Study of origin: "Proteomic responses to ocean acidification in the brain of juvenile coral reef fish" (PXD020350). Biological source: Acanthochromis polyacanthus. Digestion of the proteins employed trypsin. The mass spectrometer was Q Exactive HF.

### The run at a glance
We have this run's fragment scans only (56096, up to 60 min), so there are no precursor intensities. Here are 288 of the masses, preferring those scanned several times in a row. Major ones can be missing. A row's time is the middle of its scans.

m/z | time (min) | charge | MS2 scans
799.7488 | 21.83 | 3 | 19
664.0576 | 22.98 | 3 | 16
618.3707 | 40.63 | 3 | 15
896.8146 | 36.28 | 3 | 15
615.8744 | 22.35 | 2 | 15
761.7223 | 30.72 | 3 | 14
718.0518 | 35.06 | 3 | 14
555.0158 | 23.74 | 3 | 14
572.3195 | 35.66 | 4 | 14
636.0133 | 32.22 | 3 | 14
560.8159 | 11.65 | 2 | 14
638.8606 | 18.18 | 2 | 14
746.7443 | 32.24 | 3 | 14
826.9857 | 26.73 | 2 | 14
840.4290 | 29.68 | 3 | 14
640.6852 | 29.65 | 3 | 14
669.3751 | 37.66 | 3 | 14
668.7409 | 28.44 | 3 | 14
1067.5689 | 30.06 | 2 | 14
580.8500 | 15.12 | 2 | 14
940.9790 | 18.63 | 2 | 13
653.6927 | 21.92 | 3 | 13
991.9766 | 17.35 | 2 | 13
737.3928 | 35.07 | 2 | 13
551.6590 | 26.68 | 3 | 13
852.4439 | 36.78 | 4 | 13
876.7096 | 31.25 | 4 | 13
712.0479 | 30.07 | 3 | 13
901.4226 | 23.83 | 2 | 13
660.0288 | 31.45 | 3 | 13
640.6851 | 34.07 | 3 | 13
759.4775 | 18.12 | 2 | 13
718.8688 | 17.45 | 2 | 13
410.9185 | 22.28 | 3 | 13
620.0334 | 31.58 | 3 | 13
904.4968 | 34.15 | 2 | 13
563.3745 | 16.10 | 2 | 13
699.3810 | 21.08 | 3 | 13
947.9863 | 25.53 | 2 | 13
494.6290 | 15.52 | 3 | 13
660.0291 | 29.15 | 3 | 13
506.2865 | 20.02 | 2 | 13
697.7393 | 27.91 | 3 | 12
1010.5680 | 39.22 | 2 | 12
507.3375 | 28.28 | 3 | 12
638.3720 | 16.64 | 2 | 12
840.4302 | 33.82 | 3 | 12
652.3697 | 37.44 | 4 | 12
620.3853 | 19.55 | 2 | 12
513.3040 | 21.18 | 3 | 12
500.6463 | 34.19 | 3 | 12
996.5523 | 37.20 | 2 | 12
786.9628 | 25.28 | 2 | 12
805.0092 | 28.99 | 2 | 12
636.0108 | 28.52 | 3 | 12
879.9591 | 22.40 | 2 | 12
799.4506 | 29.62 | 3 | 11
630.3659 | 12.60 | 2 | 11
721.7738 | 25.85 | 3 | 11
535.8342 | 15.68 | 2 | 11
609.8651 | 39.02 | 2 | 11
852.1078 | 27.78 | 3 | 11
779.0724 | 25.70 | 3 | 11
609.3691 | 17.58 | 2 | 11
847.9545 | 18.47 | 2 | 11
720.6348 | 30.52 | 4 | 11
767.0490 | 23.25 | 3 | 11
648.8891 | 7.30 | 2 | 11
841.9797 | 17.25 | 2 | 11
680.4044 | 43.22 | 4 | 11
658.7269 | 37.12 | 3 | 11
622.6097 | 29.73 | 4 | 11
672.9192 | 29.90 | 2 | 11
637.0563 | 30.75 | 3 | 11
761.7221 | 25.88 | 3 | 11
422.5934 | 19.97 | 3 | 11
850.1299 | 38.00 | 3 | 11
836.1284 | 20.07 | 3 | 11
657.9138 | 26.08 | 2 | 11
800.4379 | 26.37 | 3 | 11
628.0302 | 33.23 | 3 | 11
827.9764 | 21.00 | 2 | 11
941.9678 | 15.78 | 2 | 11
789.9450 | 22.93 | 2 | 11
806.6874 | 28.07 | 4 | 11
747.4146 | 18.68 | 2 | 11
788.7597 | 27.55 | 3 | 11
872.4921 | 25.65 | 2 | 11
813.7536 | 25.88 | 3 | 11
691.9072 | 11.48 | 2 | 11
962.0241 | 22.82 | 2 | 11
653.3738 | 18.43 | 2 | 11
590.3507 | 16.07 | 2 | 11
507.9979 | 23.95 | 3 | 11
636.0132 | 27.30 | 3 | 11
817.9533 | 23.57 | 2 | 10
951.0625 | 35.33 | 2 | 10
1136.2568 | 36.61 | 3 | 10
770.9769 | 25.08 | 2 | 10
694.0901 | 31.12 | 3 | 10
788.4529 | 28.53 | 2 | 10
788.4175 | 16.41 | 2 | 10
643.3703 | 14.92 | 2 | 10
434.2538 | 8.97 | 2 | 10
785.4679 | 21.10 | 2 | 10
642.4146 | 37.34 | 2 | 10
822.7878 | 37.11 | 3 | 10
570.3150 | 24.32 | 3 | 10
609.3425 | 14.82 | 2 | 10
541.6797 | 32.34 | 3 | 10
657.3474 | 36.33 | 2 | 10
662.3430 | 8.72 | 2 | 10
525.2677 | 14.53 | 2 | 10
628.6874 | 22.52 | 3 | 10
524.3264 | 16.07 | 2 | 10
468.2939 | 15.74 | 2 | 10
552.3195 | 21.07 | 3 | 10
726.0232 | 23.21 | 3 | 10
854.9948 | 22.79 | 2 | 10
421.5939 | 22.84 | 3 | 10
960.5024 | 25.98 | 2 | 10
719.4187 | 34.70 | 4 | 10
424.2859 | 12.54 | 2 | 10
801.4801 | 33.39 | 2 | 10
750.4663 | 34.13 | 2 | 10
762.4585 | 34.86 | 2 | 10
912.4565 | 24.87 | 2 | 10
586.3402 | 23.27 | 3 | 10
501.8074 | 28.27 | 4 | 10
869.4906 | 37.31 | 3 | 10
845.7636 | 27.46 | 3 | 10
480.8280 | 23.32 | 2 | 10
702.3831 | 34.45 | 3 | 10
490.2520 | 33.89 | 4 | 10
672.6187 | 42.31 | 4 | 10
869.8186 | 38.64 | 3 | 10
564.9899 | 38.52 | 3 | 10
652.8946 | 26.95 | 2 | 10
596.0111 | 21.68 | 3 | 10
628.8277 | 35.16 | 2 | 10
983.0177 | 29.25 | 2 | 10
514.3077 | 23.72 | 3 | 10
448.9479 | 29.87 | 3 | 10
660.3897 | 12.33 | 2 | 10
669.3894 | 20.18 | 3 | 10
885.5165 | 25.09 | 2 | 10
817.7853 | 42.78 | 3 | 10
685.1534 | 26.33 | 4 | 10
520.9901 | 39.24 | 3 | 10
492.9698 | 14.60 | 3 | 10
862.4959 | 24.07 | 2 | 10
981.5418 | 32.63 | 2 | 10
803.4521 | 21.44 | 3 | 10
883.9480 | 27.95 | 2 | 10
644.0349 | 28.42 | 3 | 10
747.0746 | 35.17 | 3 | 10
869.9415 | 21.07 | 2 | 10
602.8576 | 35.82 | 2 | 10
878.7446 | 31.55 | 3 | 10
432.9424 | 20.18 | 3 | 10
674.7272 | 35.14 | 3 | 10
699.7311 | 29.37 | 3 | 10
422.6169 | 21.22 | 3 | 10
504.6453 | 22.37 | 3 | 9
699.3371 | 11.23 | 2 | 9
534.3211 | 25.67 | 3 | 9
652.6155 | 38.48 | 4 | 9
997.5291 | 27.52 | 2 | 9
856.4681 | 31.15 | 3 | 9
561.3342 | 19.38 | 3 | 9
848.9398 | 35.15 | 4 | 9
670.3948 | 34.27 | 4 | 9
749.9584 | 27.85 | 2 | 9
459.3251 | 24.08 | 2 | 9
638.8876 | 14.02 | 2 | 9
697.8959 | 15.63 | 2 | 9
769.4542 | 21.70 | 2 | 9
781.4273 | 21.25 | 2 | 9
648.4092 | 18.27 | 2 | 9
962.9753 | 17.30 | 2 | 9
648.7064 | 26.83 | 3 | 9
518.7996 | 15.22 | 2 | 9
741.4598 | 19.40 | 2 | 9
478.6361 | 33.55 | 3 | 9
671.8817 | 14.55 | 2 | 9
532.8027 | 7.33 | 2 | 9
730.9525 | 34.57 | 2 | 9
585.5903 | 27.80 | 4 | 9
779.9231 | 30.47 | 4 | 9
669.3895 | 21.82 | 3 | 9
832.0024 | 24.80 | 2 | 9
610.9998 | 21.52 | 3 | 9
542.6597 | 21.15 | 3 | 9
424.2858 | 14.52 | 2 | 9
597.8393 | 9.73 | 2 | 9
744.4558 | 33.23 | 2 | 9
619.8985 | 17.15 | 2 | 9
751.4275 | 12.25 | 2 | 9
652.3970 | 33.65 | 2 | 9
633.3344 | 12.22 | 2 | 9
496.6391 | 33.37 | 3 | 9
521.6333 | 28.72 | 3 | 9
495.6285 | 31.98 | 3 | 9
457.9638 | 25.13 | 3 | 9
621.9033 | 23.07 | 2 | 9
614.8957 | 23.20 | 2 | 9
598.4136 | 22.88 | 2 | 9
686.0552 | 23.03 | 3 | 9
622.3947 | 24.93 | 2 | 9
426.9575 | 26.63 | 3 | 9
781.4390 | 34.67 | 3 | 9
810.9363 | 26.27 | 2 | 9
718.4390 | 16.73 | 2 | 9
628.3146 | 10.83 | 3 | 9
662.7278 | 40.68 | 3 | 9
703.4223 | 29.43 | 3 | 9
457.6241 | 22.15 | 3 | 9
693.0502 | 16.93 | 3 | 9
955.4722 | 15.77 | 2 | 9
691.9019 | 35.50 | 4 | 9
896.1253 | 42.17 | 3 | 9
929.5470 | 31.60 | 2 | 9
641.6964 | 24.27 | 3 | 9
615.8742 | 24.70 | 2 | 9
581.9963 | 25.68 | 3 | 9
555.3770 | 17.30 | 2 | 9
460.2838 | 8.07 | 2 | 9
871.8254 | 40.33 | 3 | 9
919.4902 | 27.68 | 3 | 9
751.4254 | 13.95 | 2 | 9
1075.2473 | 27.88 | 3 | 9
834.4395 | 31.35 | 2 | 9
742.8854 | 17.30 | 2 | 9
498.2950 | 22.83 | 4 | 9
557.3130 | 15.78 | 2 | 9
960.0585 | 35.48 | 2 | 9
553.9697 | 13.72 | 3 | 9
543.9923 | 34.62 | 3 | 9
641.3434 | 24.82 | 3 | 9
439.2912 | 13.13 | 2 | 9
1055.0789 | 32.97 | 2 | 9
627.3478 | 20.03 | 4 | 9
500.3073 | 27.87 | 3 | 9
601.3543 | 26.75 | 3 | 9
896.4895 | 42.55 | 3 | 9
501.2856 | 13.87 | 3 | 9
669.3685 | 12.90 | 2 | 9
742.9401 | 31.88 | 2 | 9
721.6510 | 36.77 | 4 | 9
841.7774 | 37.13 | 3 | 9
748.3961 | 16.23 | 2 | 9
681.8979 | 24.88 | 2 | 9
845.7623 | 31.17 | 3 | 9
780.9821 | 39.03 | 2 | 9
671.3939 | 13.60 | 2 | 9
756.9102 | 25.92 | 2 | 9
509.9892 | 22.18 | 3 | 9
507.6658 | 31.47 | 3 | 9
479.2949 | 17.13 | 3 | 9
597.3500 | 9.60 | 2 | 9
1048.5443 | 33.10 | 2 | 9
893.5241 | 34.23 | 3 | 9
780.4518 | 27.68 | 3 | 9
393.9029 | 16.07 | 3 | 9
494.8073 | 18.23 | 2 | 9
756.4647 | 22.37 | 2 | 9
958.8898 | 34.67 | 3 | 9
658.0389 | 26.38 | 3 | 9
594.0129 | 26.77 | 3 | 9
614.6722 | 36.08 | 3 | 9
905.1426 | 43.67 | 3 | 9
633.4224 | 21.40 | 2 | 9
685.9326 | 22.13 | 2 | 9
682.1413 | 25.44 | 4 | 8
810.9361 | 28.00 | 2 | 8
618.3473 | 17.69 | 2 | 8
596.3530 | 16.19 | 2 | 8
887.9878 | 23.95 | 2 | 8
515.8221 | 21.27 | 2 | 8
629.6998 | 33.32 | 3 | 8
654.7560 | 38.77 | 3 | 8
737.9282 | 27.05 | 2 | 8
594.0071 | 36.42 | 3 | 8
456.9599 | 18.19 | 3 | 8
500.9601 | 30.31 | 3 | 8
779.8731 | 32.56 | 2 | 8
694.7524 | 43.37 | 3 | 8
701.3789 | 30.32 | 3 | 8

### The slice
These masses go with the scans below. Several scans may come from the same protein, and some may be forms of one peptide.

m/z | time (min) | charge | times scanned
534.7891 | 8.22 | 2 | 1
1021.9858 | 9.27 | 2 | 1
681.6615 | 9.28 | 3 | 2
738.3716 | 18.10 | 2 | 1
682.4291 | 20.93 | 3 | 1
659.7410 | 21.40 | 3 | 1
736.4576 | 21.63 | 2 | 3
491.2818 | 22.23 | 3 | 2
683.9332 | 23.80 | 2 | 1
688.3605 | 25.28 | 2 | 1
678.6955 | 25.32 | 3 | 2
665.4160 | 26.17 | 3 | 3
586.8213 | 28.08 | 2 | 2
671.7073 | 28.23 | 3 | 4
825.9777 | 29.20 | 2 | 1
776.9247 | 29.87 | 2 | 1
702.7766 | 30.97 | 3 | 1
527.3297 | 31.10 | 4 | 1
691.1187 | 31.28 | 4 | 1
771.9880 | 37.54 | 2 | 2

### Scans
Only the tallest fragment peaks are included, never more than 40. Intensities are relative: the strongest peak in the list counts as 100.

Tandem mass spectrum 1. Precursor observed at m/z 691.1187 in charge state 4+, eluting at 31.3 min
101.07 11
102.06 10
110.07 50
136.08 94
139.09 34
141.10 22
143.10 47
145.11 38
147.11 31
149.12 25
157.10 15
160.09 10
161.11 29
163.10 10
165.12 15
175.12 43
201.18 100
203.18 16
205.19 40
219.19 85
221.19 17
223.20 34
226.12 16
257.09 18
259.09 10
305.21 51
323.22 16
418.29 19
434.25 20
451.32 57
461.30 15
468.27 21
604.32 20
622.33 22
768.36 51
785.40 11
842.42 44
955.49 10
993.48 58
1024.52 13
Explained peaks: 101.07 imm(Q), 102.06 imm(E), 136.08 imm(Y), 175.12 y1, 226.12 y3^2, 305.21 whole tag, 434.25 b1, 604.32 b3-H2O, 622.33 b3, 768.36 y6, 785.40 b4, 842.42 b5, 955.49 b6, 993.48 y8, 1024.52 b7-H2O
Best hit: [+304.2054]-ETSYGLSFFK[+304.2054]PQPGYFER
How sure: secure
Other possibilities: none

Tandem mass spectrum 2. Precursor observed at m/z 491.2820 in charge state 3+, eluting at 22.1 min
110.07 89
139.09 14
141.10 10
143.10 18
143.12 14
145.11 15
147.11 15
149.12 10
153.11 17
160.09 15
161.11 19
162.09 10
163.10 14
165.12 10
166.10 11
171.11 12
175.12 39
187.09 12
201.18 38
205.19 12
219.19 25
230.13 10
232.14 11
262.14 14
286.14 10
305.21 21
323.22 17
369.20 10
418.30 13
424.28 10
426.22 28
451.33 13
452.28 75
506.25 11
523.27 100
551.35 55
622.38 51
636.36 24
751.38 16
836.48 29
Explained peaks: 110.07 imm(H), 143.12 int VA-CO, 171.11 int VA, 175.12 y1, 232.14 y2, 262.14 y5^2, 286.14 int AVD, 305.21 whole tag, 369.20 y3, 424.28 a1, 426.22 y4, 452.28 b1, 506.25 y5-NH3, 523.27 y5, 551.35 b2, 622.38 b3, 636.36 y6, 751.38 y7, 836.48 b5
Best hit: [+304.2054]-FVAVDLPGHGR
How sure: secure
Other possibilities: none

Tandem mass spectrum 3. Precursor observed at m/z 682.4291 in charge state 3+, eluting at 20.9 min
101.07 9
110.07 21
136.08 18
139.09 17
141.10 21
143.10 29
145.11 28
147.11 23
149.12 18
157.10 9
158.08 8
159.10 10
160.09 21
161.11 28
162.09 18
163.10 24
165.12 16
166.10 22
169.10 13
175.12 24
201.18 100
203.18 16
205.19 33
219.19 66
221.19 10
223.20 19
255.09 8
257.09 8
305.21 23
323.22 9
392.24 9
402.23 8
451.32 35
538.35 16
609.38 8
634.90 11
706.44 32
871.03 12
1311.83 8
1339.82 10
Explained peaks: 101.07 imm(Q), 305.21 whole tag, 392.24 b1, 451.32 y1, 538.35 y2, 609.38 y3, 634.90 b9^2, 706.44 y4, 1339.82 b10
Best hit: [+304.2054]-SVLRPAVLQAPASK[+304.2054]
How sure: probable
Other possibilities: none

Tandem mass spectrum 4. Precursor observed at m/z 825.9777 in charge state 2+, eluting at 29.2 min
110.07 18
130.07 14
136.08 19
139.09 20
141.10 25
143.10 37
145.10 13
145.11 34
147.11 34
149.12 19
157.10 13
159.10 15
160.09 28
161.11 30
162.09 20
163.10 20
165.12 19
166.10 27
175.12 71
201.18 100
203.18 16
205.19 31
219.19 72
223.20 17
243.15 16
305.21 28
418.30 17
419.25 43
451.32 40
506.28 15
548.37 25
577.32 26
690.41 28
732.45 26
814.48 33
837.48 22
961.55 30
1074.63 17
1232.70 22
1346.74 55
Explained peaks: 175.12 y1, 305.21 whole tag, 419.25 b1, 506.28 b2, 577.32 b3, 690.41 b4, 814.48 y8, 837.48 b5, 961.55 y9, 1074.63 y10, 1232.70 y12
Best hit: [+304.2054]-NSAIFPSTGALLR
How sure: secure
Other possibilities: none

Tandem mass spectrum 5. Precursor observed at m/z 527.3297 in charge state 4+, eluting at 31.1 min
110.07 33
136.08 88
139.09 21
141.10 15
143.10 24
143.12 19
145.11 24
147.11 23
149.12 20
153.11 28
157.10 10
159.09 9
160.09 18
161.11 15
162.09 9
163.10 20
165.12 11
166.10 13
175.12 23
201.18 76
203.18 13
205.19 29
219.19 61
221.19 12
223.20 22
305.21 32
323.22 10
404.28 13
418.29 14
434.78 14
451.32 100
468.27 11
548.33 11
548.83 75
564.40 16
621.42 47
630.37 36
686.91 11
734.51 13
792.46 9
Explained peaks: 136.08 imm(Y), 305.21 whole tag, 434.78 b2^2, 451.32 y1, 548.83 b4^2, 564.40 y2, 621.42 y3, 630.37 b5^2, 686.91 b6^2, 734.51 y4
Best hit: [+304.2054]-MK[+304.2054]LDYILGLK[+304.2054]
How sure: probable
Other possibilities: none

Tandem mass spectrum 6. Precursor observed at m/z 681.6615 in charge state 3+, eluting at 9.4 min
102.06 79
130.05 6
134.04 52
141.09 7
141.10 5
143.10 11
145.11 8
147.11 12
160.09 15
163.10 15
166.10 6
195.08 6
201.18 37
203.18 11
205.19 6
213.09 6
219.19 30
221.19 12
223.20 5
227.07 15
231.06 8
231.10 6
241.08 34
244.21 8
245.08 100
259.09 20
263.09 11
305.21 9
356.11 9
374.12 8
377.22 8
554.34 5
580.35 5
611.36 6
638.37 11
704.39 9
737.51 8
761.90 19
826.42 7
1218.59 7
Explained peaks: 102.06 imm(E), 134.04 y1, 245.08 y2-H2O, 263.09 y2, 305.21 whole tag, 374.12 y3-H2O, 554.34 b6^2, 611.36 b8^2, 638.37 b9-NH3^2, 704.39 b10^2, 737.51 b1, 761.90 b11^2, 826.42 b12^2
Best hit: [+304.2054]-K[+304.2054]GQGGAGGADDEEED
How sure: secure
Other possibilities: none

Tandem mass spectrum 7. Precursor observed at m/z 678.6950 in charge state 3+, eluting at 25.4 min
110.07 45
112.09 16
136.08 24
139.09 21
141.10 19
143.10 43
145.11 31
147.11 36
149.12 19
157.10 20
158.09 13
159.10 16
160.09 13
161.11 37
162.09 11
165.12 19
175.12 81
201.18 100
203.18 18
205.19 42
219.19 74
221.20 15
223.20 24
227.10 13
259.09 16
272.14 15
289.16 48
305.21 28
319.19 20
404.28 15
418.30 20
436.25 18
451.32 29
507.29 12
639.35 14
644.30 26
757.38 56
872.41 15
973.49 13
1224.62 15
Explained peaks: 112.09 imm(R-NH3), 158.09 y1-NH3, 175.12 y1, 272.14 y2-NH3, 289.16 y2, 305.21 whole tag, 436.25 b1, 507.29 b2, 639.35 b9^2, 644.30 y5, 757.38 y6, 872.41 y7, 1224.62 y11
Best hit: [+304.2054]-MAFRPGVVDLPEENR
How sure: secure
Other possibilities: none

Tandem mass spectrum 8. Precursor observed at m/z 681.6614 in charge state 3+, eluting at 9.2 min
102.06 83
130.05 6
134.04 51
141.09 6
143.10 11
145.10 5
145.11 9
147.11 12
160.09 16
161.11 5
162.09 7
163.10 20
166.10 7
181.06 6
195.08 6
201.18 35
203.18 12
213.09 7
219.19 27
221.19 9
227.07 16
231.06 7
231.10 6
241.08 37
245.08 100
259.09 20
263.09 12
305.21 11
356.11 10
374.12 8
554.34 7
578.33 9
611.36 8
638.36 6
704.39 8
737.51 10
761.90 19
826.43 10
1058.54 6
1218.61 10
Same precursor as scan 6 and at about the same time. Recurring here: scan 6's b1, b6^2, b8^2, b10^2, b11^2, b12^2, y1 and y2.
Explained peaks: 102.06 imm(E), 134.04 y1, 245.08 y2-H2O, 263.09 y2, 305.21 whole tag, 374.12 y3-H2O, 554.34 b6^2, 611.36 b8^2, 638.36 b9-NH3^2, 704.39 b10^2, 737.51 b1, 761.90 b11^2, 826.43 b12^2
Best hit: [+304.2054]-K[+304.2054]GQGGAGGADDEEED
How sure: secure
Other possibilities: none

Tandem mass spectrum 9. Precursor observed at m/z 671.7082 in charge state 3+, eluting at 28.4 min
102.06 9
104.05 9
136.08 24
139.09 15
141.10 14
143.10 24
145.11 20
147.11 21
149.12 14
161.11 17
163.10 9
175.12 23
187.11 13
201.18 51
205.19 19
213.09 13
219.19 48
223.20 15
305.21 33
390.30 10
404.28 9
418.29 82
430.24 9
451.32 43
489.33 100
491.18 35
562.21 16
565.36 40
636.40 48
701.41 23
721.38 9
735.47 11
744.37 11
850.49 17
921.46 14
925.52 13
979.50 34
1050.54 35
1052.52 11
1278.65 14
Explained peaks: 136.08 imm(Y), 213.09 int PD, 305.21 whole tag, 390.30 a1, 418.29 b1, 451.32 y1, 489.33 b2, 491.18 int PDYD, 562.21 int PDYDA, 565.36 y2, 636.40 y3, 701.41 b4, 735.47 y4, 850.49 y5, 979.50 b6, 1050.54 b7, 1278.65 b9
Best hit: [+304.2054]-LAPDYDALDVANK[+304.2054]
How sure: secure
Other possibilities: none

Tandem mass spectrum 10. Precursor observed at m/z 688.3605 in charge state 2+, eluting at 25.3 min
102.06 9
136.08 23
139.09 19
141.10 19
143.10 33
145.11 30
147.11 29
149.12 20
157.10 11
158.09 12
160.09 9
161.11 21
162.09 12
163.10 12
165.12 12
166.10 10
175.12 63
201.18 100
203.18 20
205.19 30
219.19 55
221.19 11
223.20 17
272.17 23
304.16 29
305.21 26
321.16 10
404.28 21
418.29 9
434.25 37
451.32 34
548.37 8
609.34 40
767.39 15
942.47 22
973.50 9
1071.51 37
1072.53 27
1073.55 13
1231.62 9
Explained peaks: 102.06 imm(E), 136.08 imm(Y), 158.09 y1-NH3, 175.12 y1, 305.21 whole tag, 321.16 y2-NH3, 434.25 b1, 609.34 y5, 767.39 b4, 942.47 y8
Best hit: [+304.2054]-EFADLSAYR
How sure: probable
Other possibilities: none

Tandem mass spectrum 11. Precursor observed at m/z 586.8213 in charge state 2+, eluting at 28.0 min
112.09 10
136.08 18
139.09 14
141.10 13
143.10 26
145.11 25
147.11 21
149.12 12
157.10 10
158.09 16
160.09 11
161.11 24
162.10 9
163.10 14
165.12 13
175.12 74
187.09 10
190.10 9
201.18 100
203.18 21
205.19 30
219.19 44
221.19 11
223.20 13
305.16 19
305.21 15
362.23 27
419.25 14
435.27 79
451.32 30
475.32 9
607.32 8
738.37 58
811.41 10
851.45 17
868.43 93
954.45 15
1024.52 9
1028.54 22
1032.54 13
Explained peaks: 112.09 imm(R-NH3), 158.09 y1-NH3, 175.12 y1, 305.16 y2-NH3, 305.21 whole tag, 362.23 b1, 419.25 b2, 435.27 y3, 607.32 y5, 738.37 b5, 811.41 y7, 851.45 b6
Best hit: [+304.2054]-GGFGDLFR
How sure: secure
Other possibilities: none

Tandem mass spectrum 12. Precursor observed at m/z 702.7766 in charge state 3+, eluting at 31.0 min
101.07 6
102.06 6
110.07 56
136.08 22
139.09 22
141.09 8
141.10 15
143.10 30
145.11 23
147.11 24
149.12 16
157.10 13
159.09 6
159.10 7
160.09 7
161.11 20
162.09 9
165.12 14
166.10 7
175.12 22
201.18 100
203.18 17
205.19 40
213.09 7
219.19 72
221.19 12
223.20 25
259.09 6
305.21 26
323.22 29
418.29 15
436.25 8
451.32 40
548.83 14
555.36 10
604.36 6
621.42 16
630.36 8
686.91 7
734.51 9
The same neutral mass as scan 5, in a different charge state and at about the same time. The peaks in common include scan 5's b4^2, b5^2, b6^2, y1, y3 and y4.
Explained peaks: 136.08 imm(Y), 305.21 whole tag, 436.25 b1, 451.32 y1, 548.83 b4^2, 621.42 y3, 630.36 b5^2, 686.91 b6^2, 734.51 y4
Best hit: [+304.2054]-MK[+304.2054]LDYILGLK[+304.2054]
How sure: secure
Other possibilities: none

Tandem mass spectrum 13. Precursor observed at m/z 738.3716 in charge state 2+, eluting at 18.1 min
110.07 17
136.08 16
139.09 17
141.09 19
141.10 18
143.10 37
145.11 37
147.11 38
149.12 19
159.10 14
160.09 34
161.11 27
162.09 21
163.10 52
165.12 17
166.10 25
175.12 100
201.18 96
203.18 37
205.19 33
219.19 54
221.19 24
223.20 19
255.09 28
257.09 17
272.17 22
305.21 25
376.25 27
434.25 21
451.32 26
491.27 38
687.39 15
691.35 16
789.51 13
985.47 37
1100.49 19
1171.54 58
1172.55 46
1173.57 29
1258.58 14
Explained peaks: 136.08 imm(Y), 175.12 y1, 305.21 whole tag, 376.25 b1, 491.27 b2, 691.35 b4, 985.47 y8, 1100.49 y9, 1173.57 b8
Best hit: [+304.2054]-ADAEFYTAQR
How sure: secure
Other possibilities: none

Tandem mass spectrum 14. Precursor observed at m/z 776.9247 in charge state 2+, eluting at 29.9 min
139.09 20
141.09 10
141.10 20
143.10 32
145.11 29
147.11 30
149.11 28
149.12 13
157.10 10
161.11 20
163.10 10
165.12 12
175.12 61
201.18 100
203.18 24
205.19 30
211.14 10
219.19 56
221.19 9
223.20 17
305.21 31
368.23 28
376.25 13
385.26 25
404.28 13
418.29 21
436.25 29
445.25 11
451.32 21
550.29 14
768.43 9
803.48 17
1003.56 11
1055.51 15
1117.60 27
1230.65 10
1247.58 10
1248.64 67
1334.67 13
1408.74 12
Explained peaks: 175.12 y1, 305.21 whole tag, 368.23 y3-NH3, 385.26 y3, 436.25 b1, 550.29 b2, 803.48 y7, 1003.56 y9, 1055.51 b7, 1117.60 y10
Best hit: [+304.2054]-MNAETFGIPLR
How sure: secure
Other possibilities: none

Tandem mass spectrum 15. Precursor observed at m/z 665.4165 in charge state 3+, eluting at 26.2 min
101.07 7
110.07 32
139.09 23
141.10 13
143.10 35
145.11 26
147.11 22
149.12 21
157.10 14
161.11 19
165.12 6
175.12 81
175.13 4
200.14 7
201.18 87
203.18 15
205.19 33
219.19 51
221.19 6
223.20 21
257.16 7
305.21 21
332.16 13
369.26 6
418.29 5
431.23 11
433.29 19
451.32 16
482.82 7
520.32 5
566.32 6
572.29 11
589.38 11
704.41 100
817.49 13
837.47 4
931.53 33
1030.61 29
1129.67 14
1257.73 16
Explained peaks: 101.07 imm(Q), 175.12 y1, 257.16 y2-NH3, 332.16 int PSF, 369.26 b1^2, 431.23 int PSFV, 433.29 b2^2, 482.82 b3^2, 520.32 y4, 589.38 b5^2, 704.41 y6, 817.49 y7, 931.53 y8, 1030.61 y9, 1129.67 y10, 1257.73 y11
Best hit: [+304.2054]-K[+304.2054]QVVNIPSFVVR
How sure: secure
Other possibilities: none

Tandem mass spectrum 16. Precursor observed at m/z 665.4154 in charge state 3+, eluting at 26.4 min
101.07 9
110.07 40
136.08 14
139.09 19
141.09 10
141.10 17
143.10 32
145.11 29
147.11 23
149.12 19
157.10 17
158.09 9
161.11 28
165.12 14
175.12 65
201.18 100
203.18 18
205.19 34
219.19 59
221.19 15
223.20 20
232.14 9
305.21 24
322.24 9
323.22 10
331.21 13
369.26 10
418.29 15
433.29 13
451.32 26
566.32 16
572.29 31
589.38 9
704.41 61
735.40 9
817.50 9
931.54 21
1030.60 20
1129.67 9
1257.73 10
Same precursor as scan 15 and at about the same time. Recurring here: scan 15's b5^2, y1, y6, y7, y8, y9, y10 and y11.
Explained peaks: 101.07 imm(Q), 158.09 y1-NH3, 175.12 y1, 305.21 whole tag, 369.26 b1^2, 433.29 b2^2, 589.38 b5^2, 704.41 y6, 817.50 y7, 931.54 y8, 1030.60 y9, 1129.67 y10, 1257.73 y11
Best hit: [+304.2054]-K[+304.2054]QVVNIPSFVVR
How sure: secure
Other possibilities: none

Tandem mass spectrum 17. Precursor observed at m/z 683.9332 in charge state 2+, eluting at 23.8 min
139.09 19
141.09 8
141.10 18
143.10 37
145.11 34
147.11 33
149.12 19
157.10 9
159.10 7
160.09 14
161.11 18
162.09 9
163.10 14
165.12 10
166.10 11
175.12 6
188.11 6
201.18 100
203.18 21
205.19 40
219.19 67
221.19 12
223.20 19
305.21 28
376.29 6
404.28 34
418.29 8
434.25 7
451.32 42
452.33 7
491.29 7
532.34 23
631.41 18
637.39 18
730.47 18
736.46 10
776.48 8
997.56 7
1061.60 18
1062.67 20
Explained peaks: no ion series assigned
Best hit: no peptide assigned

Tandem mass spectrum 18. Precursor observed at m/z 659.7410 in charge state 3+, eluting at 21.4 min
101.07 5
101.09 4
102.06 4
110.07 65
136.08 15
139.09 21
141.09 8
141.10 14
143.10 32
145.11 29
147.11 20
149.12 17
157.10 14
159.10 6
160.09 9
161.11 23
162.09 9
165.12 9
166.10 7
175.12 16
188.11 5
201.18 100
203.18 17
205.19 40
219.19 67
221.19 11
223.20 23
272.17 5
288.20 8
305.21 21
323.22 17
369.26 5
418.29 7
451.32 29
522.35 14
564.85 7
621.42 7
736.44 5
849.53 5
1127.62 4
Explained peaks: 136.08 imm(Y), 305.21 whole tag, 369.26 b1^2, 451.32 y1, 522.35 y2, 564.85 b4^2, 621.42 y3, 736.44 y4, 849.53 y5, 1127.62 y7
Best hit: [+304.2054]-K[+304.2054]LYDIDVAK[+304.2054]
How sure: probable
Other possibilities: none

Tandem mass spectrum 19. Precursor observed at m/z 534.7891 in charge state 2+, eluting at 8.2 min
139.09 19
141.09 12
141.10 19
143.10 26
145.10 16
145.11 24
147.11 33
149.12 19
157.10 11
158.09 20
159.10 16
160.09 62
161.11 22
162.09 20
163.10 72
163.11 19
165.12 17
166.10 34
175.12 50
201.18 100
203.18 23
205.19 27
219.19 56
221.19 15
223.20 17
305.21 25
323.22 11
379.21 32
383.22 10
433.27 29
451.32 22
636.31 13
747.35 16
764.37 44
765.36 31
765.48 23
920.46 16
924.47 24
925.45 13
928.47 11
Explained peaks: no ion series assigned
Best hit: unassigned

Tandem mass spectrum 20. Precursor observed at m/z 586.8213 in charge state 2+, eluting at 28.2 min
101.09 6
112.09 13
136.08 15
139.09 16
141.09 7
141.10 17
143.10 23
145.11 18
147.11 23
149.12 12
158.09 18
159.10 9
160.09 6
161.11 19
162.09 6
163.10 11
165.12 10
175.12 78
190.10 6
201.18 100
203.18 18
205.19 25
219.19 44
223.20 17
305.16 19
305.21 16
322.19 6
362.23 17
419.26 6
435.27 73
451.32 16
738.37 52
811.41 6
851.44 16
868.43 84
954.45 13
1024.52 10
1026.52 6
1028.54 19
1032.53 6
The same precursor as scan 11 and at about the same time. The peaks in common include that scan's b1, b2, b5, y1, y3 and y7.
Explained peaks: 112.09 imm(R-NH3), 158.09 y1-NH3, 175.12 y1, 305.16 y2-NH3, 305.21 whole tag, 322.19 y2, 362.23 b1, 419.26 b2, 435.27 y3, 738.37 b5, 811.41 y7
Best hit: [+304.2054]-GGFGDLFR
How sure: secure
Other possibilities: none

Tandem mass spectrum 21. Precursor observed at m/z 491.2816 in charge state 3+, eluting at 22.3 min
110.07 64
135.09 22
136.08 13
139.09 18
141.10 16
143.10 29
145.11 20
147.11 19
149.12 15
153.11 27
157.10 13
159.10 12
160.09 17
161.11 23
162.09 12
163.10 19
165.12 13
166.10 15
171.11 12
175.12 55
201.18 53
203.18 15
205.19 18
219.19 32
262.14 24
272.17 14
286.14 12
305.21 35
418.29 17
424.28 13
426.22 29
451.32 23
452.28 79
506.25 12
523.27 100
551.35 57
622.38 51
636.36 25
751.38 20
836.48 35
The same precursor as scan 2 and at about the same time. Recurring here: scan 2's b3, b5, y1, y4, y5, y5^2, y6 and y7.
Explained peaks: 110.07 imm(H), 171.11 int VA, 175.12 y1, 262.14 y5^2, 286.14 int AVD, 305.21 whole tag, 424.28 a1, 426.22 y4, 452.28 b1, 506.25 y5-NH3, 523.27 y5, 551.35 b2, 622.38 b3, 636.36 y6, 751.38 y7, 836.48 b5
Best hit: [+304.2054]-FVAVDLPGHGR
How sure: secure
Other possibilities: none

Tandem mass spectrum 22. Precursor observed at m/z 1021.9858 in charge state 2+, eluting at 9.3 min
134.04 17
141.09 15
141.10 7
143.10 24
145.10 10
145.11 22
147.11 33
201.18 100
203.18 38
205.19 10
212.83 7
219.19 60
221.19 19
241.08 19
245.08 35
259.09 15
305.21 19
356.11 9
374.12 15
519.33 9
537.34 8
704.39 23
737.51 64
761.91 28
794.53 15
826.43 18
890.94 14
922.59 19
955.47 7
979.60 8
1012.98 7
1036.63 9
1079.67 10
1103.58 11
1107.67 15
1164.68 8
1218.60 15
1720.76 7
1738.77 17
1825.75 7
Same neutral mass as scan 8, at another charge and at about the same time. Recurring here: that scan's b1, b10^2, b11^2, b12^2 and y1.
Explained peaks: 134.04 y1, 245.08 y2-H2O, 305.21 whole tag, 374.12 y3-H2O, 704.39 b10^2, 737.51 b1, 761.91 b11^2, 794.53 b2, 826.43 b12^2, 890.94 b13^2, 922.59 b3, 955.47 b14^2, 979.60 b4, 1012.98 precursor-H2O^2, 1036.63 b5, 1079.67 a6, 1107.67 b6, 1164.68 b7
Best hit: [+304.2054]-K[+304.2054]GQGGAGGADDEEED
How sure: secure
Other possibilities: none

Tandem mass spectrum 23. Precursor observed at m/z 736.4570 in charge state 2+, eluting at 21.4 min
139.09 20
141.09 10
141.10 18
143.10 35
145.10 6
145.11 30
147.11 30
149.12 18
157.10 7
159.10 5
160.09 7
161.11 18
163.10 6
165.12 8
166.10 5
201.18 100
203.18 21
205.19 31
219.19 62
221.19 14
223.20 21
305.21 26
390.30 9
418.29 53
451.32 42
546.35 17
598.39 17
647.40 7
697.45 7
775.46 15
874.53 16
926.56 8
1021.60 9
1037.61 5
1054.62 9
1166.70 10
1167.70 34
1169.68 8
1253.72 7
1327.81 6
Explained peaks: 305.21 whole tag, 390.30 a1, 418.29 b1, 451.32 y1, 546.35 b2, 598.39 y2, 647.40 b3, 697.45 y3, 775.46 b4, 874.53 b5, 926.56 y5, 1021.60 b6, 1054.62 y6
Best hit: [+304.2054]-LQTQVFK[+304.2054]
How sure: secure
Other possibilities: none

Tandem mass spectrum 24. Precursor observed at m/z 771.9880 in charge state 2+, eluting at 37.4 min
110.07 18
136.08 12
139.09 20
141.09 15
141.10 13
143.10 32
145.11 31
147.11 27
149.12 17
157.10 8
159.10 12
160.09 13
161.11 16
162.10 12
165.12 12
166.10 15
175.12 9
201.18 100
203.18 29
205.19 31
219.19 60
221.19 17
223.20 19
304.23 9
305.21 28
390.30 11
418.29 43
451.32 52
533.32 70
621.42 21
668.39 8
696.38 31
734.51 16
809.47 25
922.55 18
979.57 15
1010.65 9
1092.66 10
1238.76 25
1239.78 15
Relative to scan 5, this peptide measures about 563.33 Da lighter. The peaks in common include that scan's y1, y3 and y4.
Explained peaks: 136.08 imm(Y), 305.21 whole tag, 390.30 a1, 418.29 b1, 451.32 y1, 533.32 b2, 621.42 y3, 668.39 a3, 696.38 b3, 734.51 y4, 809.47 b4, 922.55 b5, 979.57 b6, 1010.65 y6, 1092.66 b7
Best hit: [+304.2054]-LDYILGLK[+304.2054]
How sure: secure
Other possibilities: none

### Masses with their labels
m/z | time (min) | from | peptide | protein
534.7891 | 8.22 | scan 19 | unlabelled | -
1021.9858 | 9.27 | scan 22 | [+304.2054]-K[+304.2054]GQGGAGGADDEEED | Small ribosomal subunit protein uS4 (A0A3Q1F6U7)
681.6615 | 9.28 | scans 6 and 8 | [+304.2054]-K[+304.2054]GQGGAGGADDEEED | Small ribosomal subunit protein uS4 (A0A3Q1F6U7)
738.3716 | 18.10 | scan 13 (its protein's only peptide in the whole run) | [+304.2054]-ADAEFYTAQR | ERLIN2 (rests on one peptide)
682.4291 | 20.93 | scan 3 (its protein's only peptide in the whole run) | [+304.2054]-SVLRPAVLQAPASK[+304.2054] | Ran-binding protein 3 (A0A3Q1EDB5) (rests on one peptide)
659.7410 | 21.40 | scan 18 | [+304.2054]-K[+304.2054]LYDIDVAK[+304.2054] | Large ribosomal subunit protein uL23 (A0A3Q1FJ62)
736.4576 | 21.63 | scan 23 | [+304.2054]-LQTQVFK[+304.2054] | Small ribosomal subunit protein uS4 (A0A3Q1F6U7)
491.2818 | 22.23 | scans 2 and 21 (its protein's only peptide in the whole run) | [+304.2054]-FVAVDLPGHGR | Serine hydrolase like (A0A3Q1EGG6) (rests on one peptide)
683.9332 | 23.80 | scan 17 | unlabelled | -
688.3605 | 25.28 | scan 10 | [+304.2054]-EFADLSAYR | LSM14A mRNA processing body assembly factor a (A0A3Q1EDX9)
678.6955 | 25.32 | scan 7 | [+304.2054]-MAFRPGVVDLPEENR | RAD21 cohesin complex component a (A0A3Q1EZ53)
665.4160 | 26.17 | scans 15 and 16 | [+304.2054]-K[+304.2054]QVVNIPSFVVR | Small ribosomal subunit protein uS4 (A0A3Q1F6U7)
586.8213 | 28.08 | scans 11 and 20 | [+304.2054]-GGFGDLFR | Sorting and assembly machinery component 50 homolog, like (A0A3Q1GTA8)
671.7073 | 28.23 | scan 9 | [+304.2054]-LAPDYDALDVANK[+304.2054] | Large ribosomal subunit protein uL23 (A0A3Q1FJ62)
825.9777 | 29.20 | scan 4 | [+304.2054]-NSAIFPSTGALLR | Sorting and assembly machinery component 50 homolog, like (A0A3Q1GTA8)
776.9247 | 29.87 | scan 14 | [+304.2054]-MNAETFGIPLR | LSM14A mRNA processing body assembly factor a (A0A3Q1EDX9)
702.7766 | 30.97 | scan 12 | [+304.2054]-MK[+304.2054]LDYILGLK[+304.2054] | Small ribosomal subunit protein uS4 (A0A3Q1F6U7)
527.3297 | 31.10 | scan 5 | [+304.2054]-MK[+304.2054]LDYILGLK[+304.2054] | Small ribosomal subunit protein uS4 (A0A3Q1F6U7)
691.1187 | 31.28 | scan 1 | [+304.2054]-ETSYGLSFFK[+304.2054]PQPGYFER | Sorting and assembly machinery component 50 homolog, like (A0A3Q1GTA8)
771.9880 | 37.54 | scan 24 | [+304.2054]-LDYILGLK[+304.2054] | Small ribosomal subunit protein uS4 (A0A3Q1F6U7)

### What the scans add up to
- Scans 1, 4, 11 and 20: 3 peptides of Sorting and assembly machinery component 50 homolog, like (A0A3Q1GTA8). These scans cover residues 137-154, 236-248 and 353-360 of its 423 residues.
- Scans 5, 6, 8, 12, 15, 16, 22, 23 and 24: 5 peptides of Small ribosomal subunit protein uS4 (A0A3Q1F6U7). These scans cover residues 92-101, 110-116, 139-150 and 180-194 of its 194 residues.
- Scans 9 and 18: 2 peptides of Large ribosomal subunit protein uL23 (A0A3Q1FJ62). These scans cover residues 129-137 and 154-166 of its 170 residues.
- Scans 10 and 14: 2 peptides of LSM14A mRNA processing body assembly factor a (A0A3Q1EDX9). These scans cover residues 372-382 and 431-439 of its 451 residues.